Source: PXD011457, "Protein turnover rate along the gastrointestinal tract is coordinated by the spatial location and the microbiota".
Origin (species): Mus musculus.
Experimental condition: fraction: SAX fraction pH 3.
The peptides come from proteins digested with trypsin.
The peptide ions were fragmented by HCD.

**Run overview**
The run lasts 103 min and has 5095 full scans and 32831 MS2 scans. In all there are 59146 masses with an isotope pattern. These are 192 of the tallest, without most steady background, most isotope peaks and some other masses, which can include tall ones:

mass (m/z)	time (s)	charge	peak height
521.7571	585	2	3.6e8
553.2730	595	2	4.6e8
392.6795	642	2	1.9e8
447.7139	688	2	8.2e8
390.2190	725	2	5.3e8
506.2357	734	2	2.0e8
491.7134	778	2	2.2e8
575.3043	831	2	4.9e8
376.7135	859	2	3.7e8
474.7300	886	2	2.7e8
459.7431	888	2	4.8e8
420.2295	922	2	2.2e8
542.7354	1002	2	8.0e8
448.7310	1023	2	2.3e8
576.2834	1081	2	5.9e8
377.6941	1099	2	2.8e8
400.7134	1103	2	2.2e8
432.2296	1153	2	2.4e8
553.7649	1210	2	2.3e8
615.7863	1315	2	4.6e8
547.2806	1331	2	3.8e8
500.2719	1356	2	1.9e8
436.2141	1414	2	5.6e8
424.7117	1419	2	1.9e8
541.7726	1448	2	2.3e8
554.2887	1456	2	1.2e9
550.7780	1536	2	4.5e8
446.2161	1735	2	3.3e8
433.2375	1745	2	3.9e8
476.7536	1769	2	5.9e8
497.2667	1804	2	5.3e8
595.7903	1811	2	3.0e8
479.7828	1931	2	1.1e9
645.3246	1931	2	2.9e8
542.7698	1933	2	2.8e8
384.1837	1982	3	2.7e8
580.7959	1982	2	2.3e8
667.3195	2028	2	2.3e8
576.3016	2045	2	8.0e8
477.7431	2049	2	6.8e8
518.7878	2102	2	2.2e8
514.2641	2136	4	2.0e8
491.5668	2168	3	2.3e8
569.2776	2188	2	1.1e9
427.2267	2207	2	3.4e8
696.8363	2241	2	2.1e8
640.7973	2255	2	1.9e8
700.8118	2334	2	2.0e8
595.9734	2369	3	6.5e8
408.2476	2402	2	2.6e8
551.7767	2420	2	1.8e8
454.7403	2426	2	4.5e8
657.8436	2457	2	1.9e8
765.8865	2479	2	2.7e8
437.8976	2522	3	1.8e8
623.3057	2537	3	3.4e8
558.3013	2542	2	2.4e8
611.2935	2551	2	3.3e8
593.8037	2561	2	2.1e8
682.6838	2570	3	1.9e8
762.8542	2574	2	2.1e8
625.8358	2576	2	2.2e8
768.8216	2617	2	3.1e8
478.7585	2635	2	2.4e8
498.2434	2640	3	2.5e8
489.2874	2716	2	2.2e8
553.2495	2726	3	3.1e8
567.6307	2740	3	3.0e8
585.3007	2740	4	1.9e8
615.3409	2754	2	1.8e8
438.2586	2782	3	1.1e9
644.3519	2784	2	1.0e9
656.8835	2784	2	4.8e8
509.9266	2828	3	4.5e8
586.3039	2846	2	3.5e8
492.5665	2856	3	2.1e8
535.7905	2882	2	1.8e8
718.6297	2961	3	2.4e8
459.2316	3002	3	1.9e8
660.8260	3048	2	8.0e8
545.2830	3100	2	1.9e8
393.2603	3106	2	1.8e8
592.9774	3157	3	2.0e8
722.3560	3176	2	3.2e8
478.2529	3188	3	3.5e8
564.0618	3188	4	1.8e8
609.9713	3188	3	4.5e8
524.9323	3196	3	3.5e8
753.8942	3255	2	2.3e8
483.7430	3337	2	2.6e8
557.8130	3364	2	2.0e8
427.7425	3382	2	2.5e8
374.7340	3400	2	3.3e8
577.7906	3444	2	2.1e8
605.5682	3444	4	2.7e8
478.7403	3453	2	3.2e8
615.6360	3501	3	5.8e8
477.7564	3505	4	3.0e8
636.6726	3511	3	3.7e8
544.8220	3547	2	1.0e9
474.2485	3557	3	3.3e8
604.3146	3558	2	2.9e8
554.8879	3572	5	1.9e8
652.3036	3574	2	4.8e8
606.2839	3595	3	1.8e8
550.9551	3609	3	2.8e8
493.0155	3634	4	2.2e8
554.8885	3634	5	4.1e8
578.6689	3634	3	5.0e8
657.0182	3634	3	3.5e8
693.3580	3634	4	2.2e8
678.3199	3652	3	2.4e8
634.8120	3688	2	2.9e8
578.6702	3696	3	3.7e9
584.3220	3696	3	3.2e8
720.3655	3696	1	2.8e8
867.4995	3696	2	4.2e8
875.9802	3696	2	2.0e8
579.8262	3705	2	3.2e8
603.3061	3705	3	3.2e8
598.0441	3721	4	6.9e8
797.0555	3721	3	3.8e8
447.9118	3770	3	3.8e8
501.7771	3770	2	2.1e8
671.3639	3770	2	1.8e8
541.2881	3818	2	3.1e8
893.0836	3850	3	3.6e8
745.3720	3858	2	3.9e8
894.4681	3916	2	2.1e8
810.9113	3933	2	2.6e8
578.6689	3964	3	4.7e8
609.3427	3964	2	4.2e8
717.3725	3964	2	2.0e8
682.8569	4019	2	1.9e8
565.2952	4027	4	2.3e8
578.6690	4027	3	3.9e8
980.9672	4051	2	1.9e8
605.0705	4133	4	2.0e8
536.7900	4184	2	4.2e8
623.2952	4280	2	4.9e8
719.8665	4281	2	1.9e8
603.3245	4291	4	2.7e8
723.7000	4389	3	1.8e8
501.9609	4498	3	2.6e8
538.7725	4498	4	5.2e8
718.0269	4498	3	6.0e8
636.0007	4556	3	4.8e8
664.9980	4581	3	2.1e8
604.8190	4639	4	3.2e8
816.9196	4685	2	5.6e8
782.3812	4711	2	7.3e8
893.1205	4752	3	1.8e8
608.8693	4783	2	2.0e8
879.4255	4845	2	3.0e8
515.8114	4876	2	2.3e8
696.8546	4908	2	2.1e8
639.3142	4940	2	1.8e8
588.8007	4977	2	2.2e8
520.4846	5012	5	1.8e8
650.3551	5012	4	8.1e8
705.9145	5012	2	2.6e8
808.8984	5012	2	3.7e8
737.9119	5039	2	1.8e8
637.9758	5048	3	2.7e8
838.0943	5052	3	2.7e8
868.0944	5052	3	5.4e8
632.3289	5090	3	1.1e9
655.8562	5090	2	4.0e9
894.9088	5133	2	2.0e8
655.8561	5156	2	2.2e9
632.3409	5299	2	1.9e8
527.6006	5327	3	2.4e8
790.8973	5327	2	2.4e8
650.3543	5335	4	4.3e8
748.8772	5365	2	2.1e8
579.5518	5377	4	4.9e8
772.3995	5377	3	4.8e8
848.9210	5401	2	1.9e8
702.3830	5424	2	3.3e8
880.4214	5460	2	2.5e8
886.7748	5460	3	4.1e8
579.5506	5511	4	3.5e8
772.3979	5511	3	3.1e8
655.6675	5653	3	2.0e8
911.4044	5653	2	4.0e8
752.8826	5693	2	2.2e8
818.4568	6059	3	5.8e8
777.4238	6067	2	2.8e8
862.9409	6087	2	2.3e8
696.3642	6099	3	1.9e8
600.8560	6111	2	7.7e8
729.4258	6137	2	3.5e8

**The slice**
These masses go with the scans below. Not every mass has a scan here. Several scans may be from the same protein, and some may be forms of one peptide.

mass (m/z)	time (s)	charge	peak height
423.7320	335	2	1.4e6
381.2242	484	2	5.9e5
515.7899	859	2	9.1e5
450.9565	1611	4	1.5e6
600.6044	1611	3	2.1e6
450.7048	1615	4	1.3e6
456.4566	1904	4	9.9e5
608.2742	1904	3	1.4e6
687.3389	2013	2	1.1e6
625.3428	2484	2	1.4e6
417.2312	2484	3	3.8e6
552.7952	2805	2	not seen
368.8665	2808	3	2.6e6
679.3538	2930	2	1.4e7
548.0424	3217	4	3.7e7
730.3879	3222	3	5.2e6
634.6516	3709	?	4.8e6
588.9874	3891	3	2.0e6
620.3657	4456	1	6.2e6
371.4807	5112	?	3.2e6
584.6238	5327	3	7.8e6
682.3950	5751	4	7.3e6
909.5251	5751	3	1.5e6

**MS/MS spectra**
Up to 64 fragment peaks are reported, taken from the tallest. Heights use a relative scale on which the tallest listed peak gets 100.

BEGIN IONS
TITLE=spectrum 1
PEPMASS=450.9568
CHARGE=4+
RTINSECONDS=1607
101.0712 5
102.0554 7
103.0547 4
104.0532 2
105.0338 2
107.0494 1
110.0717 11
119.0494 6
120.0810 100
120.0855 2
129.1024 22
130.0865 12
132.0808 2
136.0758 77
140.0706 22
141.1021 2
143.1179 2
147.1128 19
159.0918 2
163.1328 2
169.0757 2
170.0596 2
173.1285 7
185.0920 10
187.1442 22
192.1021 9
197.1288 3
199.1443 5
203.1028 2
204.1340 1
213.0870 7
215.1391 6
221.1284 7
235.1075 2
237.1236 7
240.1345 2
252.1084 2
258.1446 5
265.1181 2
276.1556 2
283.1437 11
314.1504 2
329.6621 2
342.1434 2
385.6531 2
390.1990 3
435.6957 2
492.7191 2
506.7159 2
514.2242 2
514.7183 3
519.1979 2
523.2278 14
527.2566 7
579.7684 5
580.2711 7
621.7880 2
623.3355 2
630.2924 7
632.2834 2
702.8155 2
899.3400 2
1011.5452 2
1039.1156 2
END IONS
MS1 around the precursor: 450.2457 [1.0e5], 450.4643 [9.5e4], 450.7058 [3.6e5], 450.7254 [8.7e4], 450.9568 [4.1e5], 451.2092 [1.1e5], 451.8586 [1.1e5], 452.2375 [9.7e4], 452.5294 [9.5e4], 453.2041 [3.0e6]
Sequence: ETFYTLSC[Carbamidomethyl]RDHNEK isolated at M+1
Match confidence: 99%
From: Guanylyl cyclase C (Gucy2c, Q3UWA6)
Peaks accounted for:
102.0554 a1
110.0717 immonium H
120.0810 immonium F
129.1024 y1-H2O
130.0865 y1-NH3
136.0758 immonium Y
147.1128 y1
187.1442 internal-TL-CO
197.1288 internal-TL-H2O
203.1028 a2
213.0870 b2-H2O
215.1391 internal-TL
237.1236 internal-YT-CO
252.1084 internal-HN
258.1446 y2-H2O
265.1181 internal-YT
276.1556 y2
390.1990 y3
514.2242 y8-H2O++
514.7183 y8-NH3++
519.1979 internal-SC[Carbamidomethyl]RD
523.2278 y8++
527.2566 y4
579.7684 b9++
580.2711 b9++ isotope
630.2924 y10++
702.8155 y11-H2O++

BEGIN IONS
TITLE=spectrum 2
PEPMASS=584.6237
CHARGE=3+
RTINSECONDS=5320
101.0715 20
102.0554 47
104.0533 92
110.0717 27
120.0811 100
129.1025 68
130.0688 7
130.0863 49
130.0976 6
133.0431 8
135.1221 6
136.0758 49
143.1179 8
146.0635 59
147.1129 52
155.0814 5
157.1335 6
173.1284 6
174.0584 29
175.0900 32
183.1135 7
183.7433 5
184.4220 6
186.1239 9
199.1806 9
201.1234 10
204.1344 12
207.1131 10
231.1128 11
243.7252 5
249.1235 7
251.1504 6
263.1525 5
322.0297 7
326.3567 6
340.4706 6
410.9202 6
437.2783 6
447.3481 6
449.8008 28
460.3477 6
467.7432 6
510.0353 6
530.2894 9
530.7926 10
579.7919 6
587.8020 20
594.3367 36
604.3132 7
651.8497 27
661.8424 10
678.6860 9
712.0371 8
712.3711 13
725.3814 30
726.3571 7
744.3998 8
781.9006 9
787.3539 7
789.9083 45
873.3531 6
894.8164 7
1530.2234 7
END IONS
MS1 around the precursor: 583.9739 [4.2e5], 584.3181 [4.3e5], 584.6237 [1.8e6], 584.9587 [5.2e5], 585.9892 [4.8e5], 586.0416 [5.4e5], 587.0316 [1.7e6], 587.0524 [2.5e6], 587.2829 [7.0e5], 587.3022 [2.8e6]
Sequence: [Acetyl]-MEFDC[Carbamidomethyl]EGVRRLLGK
Match confidence: 99%
From: Ubiquitin-conjugating enzyme E2 variant 3 (Uevld, Q3U1V6)
Peaks accounted for:
102.0554 immonium E
104.0533 immonium M
120.0811 immonium F
129.1025 y1-H2O
130.0863 y1-NH3
133.0431 immonium C(cam)
146.0635 a1
147.1129 y1
174.0584 b1
186.1239 y2-H2O
204.1344 y2
449.8008 y8++
594.3367 y10++
651.8497 y11++
725.3814 y12++
789.9083 y13++

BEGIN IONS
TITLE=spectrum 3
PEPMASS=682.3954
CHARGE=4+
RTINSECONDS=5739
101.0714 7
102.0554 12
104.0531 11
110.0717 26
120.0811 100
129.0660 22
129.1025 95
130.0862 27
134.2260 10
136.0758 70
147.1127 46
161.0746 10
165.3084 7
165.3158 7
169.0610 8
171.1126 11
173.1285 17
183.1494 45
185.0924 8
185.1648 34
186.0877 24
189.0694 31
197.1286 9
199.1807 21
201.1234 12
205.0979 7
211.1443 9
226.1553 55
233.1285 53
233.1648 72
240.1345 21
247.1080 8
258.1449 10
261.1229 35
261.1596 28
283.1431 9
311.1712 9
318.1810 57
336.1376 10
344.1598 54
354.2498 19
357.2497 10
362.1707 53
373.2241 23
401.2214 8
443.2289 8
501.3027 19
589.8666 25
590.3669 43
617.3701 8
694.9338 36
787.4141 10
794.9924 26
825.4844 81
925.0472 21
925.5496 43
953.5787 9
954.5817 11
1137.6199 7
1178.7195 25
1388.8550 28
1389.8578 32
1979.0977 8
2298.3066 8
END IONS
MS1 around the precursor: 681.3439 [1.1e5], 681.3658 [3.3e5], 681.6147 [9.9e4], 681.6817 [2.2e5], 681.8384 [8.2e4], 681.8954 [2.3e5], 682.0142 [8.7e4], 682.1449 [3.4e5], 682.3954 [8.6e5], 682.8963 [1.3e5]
Sequence: LFGMVLGSAPYTVPLPKKPVQSGPLK isolated at M+2
Match confidence: 90%
From: MICOS complex subunit Mic60 (Immt, Q8CAQ8)
Peaks accounted for:
101.0714 immonium Q
104.0531 immonium M
120.0811 immonium F
129.1025 y1-H2O
130.0862 y1-NH3
136.0758 immonium Y
147.1127 y1
161.0746 internal-GM-CO
171.1126 internal-LG
173.1285 internal-TV-CO
183.1494 internal-PL-CO
189.0694 internal-GM
197.1286 internal-VP
201.1234 internal-TV
205.0979 internal-FG
211.1443 internal-PL
226.1553 internal-PK
233.1285 internal-PY-CO
233.1648 a2
240.1345 internal-LGS-H2O
258.1449 internal-LGS
261.1229 internal-PY
261.1596 b2
318.1810 b3
336.1376 internal-FGM
344.1598 internal-PYT-H2O
354.2498 internal-PKK
357.2497 y3
362.1707 internal-PYT
401.2214 internal-GMVL
501.3027 y5
589.8666 y11++
590.3669 y11++ isotope
694.9338 y13++
787.4141 b8-H2O
794.9924 y15++
825.4844 y8
925.0472 y17++
925.5496 y17++ isotope
953.5787 y9
954.5817 y9 isotope
1178.7195 y11
1388.8550 y13
1389.8578 y13 isotope

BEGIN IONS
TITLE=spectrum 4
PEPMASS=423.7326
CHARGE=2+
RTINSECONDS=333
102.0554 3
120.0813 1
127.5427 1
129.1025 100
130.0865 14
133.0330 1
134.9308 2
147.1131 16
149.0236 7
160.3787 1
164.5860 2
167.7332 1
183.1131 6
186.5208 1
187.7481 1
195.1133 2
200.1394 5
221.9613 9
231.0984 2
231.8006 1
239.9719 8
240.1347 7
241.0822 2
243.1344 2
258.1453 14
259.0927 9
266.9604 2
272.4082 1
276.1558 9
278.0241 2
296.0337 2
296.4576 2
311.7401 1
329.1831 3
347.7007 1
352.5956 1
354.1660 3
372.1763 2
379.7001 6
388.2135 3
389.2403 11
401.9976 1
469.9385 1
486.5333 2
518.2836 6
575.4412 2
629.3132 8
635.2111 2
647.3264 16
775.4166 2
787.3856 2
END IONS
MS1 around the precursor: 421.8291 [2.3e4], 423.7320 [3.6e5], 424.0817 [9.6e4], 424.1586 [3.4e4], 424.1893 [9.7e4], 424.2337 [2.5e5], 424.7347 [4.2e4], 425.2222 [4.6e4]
Sequence: AKEELEK
Match confidence: 99%
From: MICOS complex subunit Mic60 (Immt, Q8CAQ8)
Peaks accounted for:
102.0554 immonium E
129.1025 y1-H2O
130.0865 y1-NH3
147.1131 y1
183.1131 b2-NH3
200.1394 b2
258.1453 y2-H2O
276.1558 y2
329.1831 b3
354.1660 internal-EEL-H2O
372.1763 internal-EEL
379.7001 y6-NH3++
388.2135 y6++
389.2403 y3
518.2836 y4
629.3132 y5-H2O
647.3264 y5
775.4166 y6

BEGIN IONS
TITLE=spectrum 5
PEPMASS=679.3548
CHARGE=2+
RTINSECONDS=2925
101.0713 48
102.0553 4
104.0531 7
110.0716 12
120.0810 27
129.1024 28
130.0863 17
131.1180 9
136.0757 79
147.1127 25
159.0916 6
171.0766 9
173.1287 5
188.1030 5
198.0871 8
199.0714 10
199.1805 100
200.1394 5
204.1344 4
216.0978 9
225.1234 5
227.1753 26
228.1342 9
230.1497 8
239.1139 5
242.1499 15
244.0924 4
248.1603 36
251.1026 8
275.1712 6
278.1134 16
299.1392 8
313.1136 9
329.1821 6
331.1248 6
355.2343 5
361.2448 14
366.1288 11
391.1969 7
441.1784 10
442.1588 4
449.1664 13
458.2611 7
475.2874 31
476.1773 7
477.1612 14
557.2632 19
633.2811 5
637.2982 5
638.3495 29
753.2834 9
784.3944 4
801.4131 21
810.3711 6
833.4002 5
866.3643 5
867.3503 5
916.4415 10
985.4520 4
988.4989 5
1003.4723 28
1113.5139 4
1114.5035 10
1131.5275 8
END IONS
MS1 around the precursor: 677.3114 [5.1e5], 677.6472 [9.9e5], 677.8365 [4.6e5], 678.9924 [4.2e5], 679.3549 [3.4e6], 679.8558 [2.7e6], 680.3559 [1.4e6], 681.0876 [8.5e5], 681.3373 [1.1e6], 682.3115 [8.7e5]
Sequence: LLQSDYYNLTK
Match confidence: 99%
From: Guanylyl cyclase C (Gucy2c, Q3UWA6)
Peaks accounted for:
101.0713 immonium Q
129.1024 y1-H2O
130.0863 y1-NH3
136.0757 immonium Y
147.1127 y1
188.1030 internal-QS-CO
198.0871 internal-QS-H2O
199.1805 a2
200.1394 internal-NL-CO
216.0978 internal-QS
227.1753 b2
228.1342 internal-NL
230.1497 y2-H2O
242.1499 internal-LQ
248.1603 y2
278.1134 internal-YN
313.1136 internal-QSD-H2O
329.1821 internal-LQS
331.1248 internal-QSD
355.2343 b3
361.2448 y3
366.1288 internal-SDY
391.1969 internal-YNL
441.1784 internal-YYN
442.1588 internal-DYY
458.2611 y4-NH3
475.2874 y4
557.2632 y9-H2O++
638.3495 y5
784.3944 y6-NH3
801.4131 y6
916.4415 y7
1003.4723 y8
1113.5139 y9-H2O
1114.5035 y9-NH3
1131.5275 y9

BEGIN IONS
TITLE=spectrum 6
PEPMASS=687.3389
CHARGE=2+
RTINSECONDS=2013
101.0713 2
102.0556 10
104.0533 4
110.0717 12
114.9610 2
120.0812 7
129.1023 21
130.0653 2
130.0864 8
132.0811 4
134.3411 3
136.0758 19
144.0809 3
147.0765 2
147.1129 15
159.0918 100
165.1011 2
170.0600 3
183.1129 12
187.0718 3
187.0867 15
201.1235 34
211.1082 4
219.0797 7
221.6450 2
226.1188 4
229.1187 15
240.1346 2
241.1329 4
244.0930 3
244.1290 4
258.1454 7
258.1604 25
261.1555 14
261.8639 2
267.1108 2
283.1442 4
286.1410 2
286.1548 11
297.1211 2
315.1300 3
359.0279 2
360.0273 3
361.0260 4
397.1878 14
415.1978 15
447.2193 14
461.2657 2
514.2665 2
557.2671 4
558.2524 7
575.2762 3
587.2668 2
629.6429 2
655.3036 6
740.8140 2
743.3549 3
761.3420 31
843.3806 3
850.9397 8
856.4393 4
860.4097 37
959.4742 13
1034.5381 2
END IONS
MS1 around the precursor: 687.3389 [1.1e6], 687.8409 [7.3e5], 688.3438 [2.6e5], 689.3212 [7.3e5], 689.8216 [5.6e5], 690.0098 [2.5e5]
Sequence: EVWVVGEQGENK
Match confidence: 99%
From: Ubiquitin-conjugating enzyme E2 variant 3 (Uevld, Q3U1V6)
Peaks accounted for:
101.0713 immonium Q
102.0556 a1
129.1023 y1-H2O
130.0864 y1-NH3
147.1129 y1
159.0918 immonium W
187.0718 internal-GE
201.1235 a2
211.1082 b2-H2O
229.1187 b2
244.0930 internal-EN
244.1290 y2-NH3
258.1604 internal-VW-CO
261.1555 y2
286.1410 internal-VGE
286.1548 internal-VW
297.1211 internal-GEQ-H2O
315.1300 internal-GEQ
397.1878 b3-H2O
415.1978 b3
447.2193 y4
514.2665 b4
557.2671 y5-H2O
558.2524 y5-NH3
575.2762 y5
761.3420 y7
843.3806 y8-NH3
860.4097 y8
959.4742 y9

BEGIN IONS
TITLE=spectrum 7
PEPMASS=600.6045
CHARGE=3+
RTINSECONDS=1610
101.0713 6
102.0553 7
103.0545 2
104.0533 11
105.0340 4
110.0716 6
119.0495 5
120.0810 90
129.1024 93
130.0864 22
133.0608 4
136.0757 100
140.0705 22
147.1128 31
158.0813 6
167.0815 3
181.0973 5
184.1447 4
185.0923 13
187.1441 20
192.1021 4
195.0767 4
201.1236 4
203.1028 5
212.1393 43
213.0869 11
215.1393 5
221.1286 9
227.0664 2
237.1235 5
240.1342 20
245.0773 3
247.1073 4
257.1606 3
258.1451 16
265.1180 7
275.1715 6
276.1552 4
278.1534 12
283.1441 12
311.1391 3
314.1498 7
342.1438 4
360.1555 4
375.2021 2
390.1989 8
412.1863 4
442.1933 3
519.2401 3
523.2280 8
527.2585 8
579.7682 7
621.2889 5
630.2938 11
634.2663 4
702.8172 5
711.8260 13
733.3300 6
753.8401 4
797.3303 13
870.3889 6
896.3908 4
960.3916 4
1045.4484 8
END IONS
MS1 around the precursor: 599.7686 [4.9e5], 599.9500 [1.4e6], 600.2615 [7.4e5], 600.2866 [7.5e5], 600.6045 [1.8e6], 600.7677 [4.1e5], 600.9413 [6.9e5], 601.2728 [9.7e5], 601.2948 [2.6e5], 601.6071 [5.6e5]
Sequence: ETFYTLSC[Carbamidomethyl]RDHNEK
Match confidence: 99%
From: Guanylyl cyclase C (Gucy2c, Q3UWA6)
Peaks accounted for:
102.0553 a1
110.0716 immonium H
120.0810 immonium F
129.1024 y1-H2O
130.0864 y1-NH3
136.0757 immonium Y
147.1128 y1
187.1441 internal-TL-CO
201.1236 internal-LS
203.1028 a2
213.0869 b2-H2O
215.1393 internal-TL
237.1235 internal-YT-CO
247.1073 internal-YT-H2O
258.1451 y2-H2O
265.1180 internal-YT
276.1552 y2
283.1441 internal-FY-CO
311.1391 internal-FY
360.1555 b3-H2O
390.1989 y3
412.1863 internal-TFY
523.2280 y8++
527.2585 y4
579.7682 b9++
621.2889 y10-H2O++
630.2938 y10++
702.8172 y11-H2O++
711.8260 y11++
1045.4484 y8

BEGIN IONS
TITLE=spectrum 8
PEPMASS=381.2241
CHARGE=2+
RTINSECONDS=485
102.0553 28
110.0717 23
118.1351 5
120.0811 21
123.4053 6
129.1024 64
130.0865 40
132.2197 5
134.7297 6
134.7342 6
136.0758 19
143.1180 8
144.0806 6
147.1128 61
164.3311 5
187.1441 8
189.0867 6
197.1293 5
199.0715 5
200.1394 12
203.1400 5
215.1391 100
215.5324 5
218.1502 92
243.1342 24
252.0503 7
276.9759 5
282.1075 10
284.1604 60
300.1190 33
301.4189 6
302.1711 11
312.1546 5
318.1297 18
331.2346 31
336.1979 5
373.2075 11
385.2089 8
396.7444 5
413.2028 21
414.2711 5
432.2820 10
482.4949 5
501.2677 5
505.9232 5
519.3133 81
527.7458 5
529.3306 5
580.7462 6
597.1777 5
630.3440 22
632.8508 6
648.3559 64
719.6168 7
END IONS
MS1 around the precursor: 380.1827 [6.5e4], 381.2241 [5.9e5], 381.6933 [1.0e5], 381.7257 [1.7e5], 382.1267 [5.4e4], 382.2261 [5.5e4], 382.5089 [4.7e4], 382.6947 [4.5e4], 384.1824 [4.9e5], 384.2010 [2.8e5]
Sequence: IESTLAK
Match confidence: 99%
From: Guanylyl cyclase C (Gucy2c, Q3UWA6)
Peaks accounted for:
102.0553 immonium E
129.1024 y1-H2O
130.0865 y1-NH3
147.1128 y1
189.0867 internal-ST
200.1394 y2-H2O
215.1391 a2
218.1502 y2
243.1342 b2
300.1190 internal-EST-H2O
302.1711 a3
312.1546 b3-H2O
318.1297 internal-EST
331.2346 y3
373.2075 internal-STLA
413.2028 b4-H2O
414.2711 y4-H2O
432.2820 y4
519.3133 y5
630.3440 y6-H2O
648.3559 y6

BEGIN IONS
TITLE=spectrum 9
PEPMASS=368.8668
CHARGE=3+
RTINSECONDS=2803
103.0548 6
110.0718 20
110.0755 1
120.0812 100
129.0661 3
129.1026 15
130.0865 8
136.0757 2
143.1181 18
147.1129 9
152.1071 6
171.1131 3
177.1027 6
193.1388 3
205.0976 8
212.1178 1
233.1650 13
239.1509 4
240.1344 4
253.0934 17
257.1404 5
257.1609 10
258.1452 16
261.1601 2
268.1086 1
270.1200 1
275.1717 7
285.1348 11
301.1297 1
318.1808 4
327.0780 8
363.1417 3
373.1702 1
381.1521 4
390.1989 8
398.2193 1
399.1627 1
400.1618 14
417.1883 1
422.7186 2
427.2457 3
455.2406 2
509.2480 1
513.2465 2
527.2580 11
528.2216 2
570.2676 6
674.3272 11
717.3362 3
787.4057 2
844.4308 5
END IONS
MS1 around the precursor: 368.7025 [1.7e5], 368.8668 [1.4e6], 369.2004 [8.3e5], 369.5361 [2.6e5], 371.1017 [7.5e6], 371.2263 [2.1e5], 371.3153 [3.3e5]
Sequence: IFGLFHDQK
Match confidence: 99%
From: Guanylyl cyclase C (Gucy2c, Q3UWA6)
Peaks accounted for:
110.0718 immonium H
120.0812 immonium F
129.1026 y1-H2O
130.0865 y1-NH3
143.1181 internal-GL-CO
147.1129 y1
171.1131 internal-GL
177.1027 internal-FG-CO
205.0976 internal-FG
233.1650 a2
253.0934 internal-HD
257.1404 internal-FH-CO
257.1609 y2-H2O
258.1452 y2-NH3
261.1601 b2
275.1717 y2
285.1348 internal-FH
318.1808 b3
373.1702 y3-NH3
381.1521 internal-HDQ
390.1989 y3
398.2193 internal-LFH
400.1618 internal-FHD
422.7186 y7++
455.2406 internal-GLFH
509.2480 y4-H2O
513.2465 internal-LFHD
527.2580 y4
528.2216 internal-FHDQ
674.3272 y5
787.4057 y6
844.4308 y7

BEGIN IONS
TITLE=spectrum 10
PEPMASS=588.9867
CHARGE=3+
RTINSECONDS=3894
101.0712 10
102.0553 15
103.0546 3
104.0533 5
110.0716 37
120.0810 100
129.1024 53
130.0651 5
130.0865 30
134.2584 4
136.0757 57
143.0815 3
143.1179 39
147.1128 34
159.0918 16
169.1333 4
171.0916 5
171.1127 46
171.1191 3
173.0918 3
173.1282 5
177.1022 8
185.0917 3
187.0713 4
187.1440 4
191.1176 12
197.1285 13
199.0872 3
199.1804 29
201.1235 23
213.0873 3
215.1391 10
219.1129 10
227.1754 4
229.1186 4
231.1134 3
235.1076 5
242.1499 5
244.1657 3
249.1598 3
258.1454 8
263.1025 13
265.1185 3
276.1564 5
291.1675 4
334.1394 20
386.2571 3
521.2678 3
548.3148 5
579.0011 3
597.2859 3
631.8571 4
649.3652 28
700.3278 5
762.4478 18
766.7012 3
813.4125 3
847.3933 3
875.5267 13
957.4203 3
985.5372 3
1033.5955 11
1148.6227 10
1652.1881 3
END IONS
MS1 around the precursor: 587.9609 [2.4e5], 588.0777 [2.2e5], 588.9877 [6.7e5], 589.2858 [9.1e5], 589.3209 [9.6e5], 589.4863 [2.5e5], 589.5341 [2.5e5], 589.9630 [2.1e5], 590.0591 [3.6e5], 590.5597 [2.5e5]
Sequence: VAAFDLDGTLITTRSGK
Match confidence: 99%
From: Bifunctional polynucleotide phosphatase/kinase (Pnkp, Q9JLV6)
Peaks accounted for:
120.0810 immonium F
129.1024 y1-H2O
130.0865 y1-NH3
143.0815 internal-AA
143.1179 a2
147.1128 y1
171.1127 b2
187.1440 internal-TL-CO
191.1176 internal-AF-CO
197.1285 internal-TL-H2O
199.1804 internal-LI-CO
201.1235 internal-DL-CO
215.1391 internal-TL
219.1129 internal-AF
227.1754 internal-LI
229.1186 internal-DL
235.1076 internal-FD-CO
242.1499 b3
263.1025 internal-FD
291.1675 y3
334.1394 internal-AFD
548.3148 y5
649.3652 y6
762.4478 y7
875.5267 y8
1033.5955 y10
1148.6227 y11

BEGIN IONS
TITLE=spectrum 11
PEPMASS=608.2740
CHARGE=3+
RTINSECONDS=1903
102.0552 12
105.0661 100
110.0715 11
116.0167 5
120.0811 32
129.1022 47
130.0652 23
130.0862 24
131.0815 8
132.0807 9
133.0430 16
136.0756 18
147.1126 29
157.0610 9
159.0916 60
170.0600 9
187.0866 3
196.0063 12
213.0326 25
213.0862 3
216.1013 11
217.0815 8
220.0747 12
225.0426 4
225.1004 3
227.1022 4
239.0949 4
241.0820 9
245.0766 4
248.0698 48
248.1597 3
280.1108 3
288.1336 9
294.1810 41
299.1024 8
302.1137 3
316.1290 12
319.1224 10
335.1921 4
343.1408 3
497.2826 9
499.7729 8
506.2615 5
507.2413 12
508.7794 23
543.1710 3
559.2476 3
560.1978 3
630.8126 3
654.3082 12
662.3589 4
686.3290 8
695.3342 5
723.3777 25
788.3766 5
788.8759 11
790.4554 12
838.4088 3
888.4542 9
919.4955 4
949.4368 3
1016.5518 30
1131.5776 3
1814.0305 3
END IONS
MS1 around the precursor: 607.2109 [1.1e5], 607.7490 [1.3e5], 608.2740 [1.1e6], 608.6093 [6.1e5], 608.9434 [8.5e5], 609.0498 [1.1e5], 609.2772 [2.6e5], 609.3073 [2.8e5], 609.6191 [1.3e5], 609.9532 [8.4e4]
Sequence: SC[Carbamidomethyl]WEEDPEKRPDFK
Match confidence: 99%
From: Guanylyl cyclase C (Gucy2c, Q3UWA6)
Peaks accounted for:
102.0552 immonium E
120.0811 immonium F
129.1022 y1-H2O
130.0862 y1-NH3
133.0430 immonium C(cam)
147.1126 y1
159.0916 immonium W
213.0862 internal-DP
217.0815 internal-ED-CO
220.0747 a2
227.1022 internal-PE
245.0766 internal-ED
248.0698 b2
288.1336 internal-WE-CO
294.1810 y2
316.1290 internal-WE
497.2826 internal-KRPD
499.7729 y8-H2O++
506.2615 y4
508.7794 y8++
560.1978 internal-WEED
630.8126 y10++
662.3589 y5
686.3290 y11-H2O++
695.3342 y11++
723.3777 internal-PEKRPD
788.3766 y12++
790.4554 y6
919.4955 y7
1016.5518 y8
1131.5776 y9

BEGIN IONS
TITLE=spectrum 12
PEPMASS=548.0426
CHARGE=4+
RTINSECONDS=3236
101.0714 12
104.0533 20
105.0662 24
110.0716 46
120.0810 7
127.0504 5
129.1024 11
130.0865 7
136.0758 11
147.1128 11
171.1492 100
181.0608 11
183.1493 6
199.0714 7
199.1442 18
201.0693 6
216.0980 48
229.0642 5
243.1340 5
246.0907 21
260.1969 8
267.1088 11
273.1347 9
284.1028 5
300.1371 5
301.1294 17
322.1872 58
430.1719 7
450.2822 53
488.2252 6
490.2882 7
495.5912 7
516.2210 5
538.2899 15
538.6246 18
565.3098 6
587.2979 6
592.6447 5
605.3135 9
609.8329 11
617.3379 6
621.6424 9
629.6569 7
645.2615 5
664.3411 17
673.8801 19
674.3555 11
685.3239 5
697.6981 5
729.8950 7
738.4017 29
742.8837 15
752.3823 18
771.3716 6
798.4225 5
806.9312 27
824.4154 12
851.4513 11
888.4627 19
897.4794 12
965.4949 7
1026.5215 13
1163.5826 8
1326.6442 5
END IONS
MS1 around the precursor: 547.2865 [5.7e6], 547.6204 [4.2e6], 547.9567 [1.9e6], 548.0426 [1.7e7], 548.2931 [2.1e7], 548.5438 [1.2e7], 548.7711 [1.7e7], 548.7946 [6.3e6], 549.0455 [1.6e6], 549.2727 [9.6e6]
Sequence: VVSQYHELVVQARDDFRK
Match confidence: 99%
From: MICOS complex subunit Mic60 (Immt, Q8CAQ8)
Peaks accounted for:
101.0714 immonium Q
110.0716 immonium H
120.0810 immonium F
129.1024 y1-H2O
130.0865 y1-NH3
136.0758 immonium Y
147.1128 y1
171.1492 a2
199.1442 b2
216.0980 internal-SQ
243.1340 internal-EL
267.1088 internal-HE
273.1347 internal-YH-CO
301.1294 internal-YH
430.1719 internal-YHE
450.2822 y3
516.2210 internal-SQYH
538.2899 y13+++
538.6246 y13+++ isotope
565.3098 y4
592.6447 y14+++
617.3379 y10++
629.6569 b16+++
664.3411 y16+++
673.8801 y11++
729.8950 y12-NH3++
738.4017 y12++
798.4225 y13-NH3++
806.9312 y13++
888.4627 y14++

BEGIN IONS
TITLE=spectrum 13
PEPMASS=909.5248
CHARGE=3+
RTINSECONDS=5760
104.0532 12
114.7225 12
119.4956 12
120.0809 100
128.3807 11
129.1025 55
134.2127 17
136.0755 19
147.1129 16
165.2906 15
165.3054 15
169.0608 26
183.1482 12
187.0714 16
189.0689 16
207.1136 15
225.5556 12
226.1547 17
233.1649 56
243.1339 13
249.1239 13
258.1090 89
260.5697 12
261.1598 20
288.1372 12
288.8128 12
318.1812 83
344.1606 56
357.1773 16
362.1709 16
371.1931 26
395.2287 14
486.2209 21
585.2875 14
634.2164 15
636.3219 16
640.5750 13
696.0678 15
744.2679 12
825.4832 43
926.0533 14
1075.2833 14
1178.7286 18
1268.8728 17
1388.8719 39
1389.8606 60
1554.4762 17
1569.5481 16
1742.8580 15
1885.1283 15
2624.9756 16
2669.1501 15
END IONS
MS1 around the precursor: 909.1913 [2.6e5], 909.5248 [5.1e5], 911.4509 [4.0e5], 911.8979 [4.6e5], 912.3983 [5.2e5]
Sequence: LFGMVLGSAPYTVPLPKKPVQSGPLK isolated at M+2
Match confidence: 60%
From: MICOS complex subunit Mic60 (Immt, Q8CAQ8), if the peptide is right
Peaks accounted for:
104.0532 immonium M
120.0809 immonium F
129.1025 y1-H2O
136.0755 immonium Y
147.1129 y1
233.1649 a2
261.1598 b2
288.1372 internal-GMV
318.1812 b3
344.1606 internal-PYT-H2O
362.1709 internal-PYT
825.4832 y8
1178.7286 y11
1388.8719 y13

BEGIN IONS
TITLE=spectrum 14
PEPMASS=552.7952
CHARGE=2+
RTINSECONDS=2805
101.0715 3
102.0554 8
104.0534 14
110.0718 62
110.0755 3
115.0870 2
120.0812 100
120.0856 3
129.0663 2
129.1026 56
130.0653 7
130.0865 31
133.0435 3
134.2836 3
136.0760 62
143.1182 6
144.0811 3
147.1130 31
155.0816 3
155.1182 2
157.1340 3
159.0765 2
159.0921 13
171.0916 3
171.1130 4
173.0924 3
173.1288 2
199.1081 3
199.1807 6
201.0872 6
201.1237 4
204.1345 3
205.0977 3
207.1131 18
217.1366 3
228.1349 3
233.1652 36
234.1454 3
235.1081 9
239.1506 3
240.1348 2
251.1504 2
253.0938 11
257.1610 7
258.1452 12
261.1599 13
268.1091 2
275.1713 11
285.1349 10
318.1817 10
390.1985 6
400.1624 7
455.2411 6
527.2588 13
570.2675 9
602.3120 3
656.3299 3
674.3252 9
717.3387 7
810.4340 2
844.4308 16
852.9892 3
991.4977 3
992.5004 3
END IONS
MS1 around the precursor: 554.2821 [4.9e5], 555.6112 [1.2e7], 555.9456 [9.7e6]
The same neutral mass as scan 9, in a different charge state and at about the same time. Recurring here: scan 9's b2, b3, y1, y2, y3, y4, y5 and y7.
Sequence: IFGLFHDQK
Match confidence: 99%
From: Guanylyl cyclase C (Gucy2c, Q3UWA6)
Peaks accounted for:
101.0715 immonium Q
110.0718 immonium H
120.0812 immonium F
129.1026 y1-H2O
130.0865 y1-NH3
143.1182 internal-GL-CO
147.1130 y1
171.1130 internal-GL
205.0977 internal-FG
233.1652 a2
253.0938 internal-HD
257.1610 y2-H2O
258.1452 y2-NH3
261.1599 b2
275.1713 y2
285.1349 internal-FH
318.1817 b3
390.1985 y3
400.1624 internal-FHD
455.2411 internal-GLFH
527.2588 y4
674.3252 y5
844.4308 y7
991.4977 y8
992.5004 y8 isotope

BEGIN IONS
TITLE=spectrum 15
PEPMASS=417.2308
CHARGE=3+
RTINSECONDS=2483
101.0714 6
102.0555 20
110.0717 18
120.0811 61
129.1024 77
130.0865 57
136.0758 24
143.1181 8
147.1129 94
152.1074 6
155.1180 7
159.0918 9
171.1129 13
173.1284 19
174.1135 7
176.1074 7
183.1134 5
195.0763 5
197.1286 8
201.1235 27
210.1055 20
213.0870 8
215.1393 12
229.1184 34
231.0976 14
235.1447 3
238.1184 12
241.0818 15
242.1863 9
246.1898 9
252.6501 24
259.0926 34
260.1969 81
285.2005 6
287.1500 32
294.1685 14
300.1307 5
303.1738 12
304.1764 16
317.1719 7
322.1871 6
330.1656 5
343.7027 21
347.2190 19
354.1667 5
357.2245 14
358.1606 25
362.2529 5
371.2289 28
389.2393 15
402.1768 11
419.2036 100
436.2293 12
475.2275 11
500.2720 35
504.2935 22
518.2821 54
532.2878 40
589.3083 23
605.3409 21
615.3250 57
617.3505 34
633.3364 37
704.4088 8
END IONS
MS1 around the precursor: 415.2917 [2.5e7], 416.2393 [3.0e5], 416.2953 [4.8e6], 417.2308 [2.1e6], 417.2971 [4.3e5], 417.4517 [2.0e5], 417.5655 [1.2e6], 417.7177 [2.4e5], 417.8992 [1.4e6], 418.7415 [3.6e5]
Sequence: FRDLTVEELK
Match confidence: 99%
From: Ubiquitin-conjugating enzyme E2 variant 3 (Uevld, Q3U1V6)
Peaks accounted for:
102.0555 immonium E
120.0811 immonium F
129.1024 y1-H2O
130.0865 y1-NH3
147.1129 y1
173.1284 internal-TV-CO
183.1134 internal-TV-H2O
197.1286 internal-LT-H2O
201.1235 internal-TV
210.1055 b3++
215.1393 internal-LT
229.1184 internal-DL
231.0976 internal-EE-CO
241.0818 internal-EE-H2O
242.1863 y2-H2O
259.0926 internal-EE
260.1969 y2
287.1500 b2-NH3
304.1764 b2
317.1719 b5++
330.1656 internal-DLT
358.1606 internal-VEE
371.2289 y3-H2O
389.2393 y3
402.1768 b3-NH3
419.2036 b3
500.2720 y4-H2O
504.2935 a4
518.2821 y4
532.2878 b4
605.3409 a5
615.3250 b5-H2O
617.3505 y5
633.3364 b5

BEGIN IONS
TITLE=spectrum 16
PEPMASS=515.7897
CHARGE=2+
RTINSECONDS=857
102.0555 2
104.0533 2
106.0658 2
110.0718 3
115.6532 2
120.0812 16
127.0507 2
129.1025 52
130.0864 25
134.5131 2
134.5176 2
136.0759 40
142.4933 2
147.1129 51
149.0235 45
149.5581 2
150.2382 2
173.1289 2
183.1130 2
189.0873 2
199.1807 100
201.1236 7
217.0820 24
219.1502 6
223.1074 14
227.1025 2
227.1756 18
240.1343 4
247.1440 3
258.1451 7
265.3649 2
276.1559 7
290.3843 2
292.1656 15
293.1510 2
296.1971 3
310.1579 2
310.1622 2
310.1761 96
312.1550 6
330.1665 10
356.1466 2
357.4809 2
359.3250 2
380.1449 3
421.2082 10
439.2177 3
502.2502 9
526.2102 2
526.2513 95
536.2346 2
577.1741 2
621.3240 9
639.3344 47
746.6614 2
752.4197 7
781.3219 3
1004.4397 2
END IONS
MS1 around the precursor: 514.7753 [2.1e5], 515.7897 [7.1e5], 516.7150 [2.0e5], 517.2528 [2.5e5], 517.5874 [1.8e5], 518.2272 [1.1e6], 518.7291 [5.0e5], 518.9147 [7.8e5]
Sequence: no confident match

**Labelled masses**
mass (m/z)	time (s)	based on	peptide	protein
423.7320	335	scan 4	AKEELEK	Immt
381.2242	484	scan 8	IESTLAK	Gucy2c
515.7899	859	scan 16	not assigned	-
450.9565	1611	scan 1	ETFYTLSC[Carbamidomethyl]RDHNEK isolated at M+1	Gucy2c
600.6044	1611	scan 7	ETFYTLSC[Carbamidomethyl]RDHNEK	Gucy2c
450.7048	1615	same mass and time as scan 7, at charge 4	ETFYTLSC[Carbamidomethyl]RDHNEK	Gucy2c
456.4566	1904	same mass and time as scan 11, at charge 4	SC[Carbamidomethyl]WEEDPEKRPDFK	Gucy2c
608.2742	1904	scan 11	SC[Carbamidomethyl]WEEDPEKRPDFK	Gucy2c
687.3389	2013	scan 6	EVWVVGEQGENK	Uevld
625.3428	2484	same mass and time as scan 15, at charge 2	FRDLTVEELK	Uevld
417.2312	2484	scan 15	FRDLTVEELK	Uevld
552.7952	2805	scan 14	IFGLFHDQK	Gucy2c
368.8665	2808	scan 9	IFGLFHDQK	Gucy2c
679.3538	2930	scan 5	LLQSDYYNLTK	Gucy2c
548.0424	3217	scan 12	VVSQYHELVVQARDDFRK	Immt
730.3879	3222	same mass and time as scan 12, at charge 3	VVSQYHELVVQARDDFRK	Immt
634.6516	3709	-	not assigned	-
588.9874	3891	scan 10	VAAFDLDGTLITTRSGK	Pnkp
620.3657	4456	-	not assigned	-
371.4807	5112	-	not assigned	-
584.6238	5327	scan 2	[Acetyl]-MEFDC[Carbamidomethyl]EGVRRLLGK	Uevld
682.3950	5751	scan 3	LFGMVLGSAPYTVPLPKKPVQSGPLK isolated at M+2	Immt
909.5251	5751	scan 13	LFGMVLGSAPYTVPLPKKPVQSGPLK isolated at M+2 (uncertain)	Immt, if the peptide is right

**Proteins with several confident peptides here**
- Scans 1, 5, 7, 8, 9, 11 and 14: 5 peptides of Guanylyl cyclase C (Gucy2c, Q3UWA6). These scans cover residues 536-546, 678-691, 725-738 and 740-755 of its 1072 residues.
- Scans 2, 6 and 15: 3 peptides of Ubiquitin-conjugating enzyme E2 variant 3 (Uevld, Q3U1V6). These scans cover residues 1-14, 17-26 and 342-353 of its 471 residues.
- Scans 3, 4 and 12: 3 peptides of MICOS complex subunit Mic60 (Immt, Q8CAQ8). These scans cover residues 85-110, 297-303 and 353-370 of its 757 residues. Scan 13 may belong here too.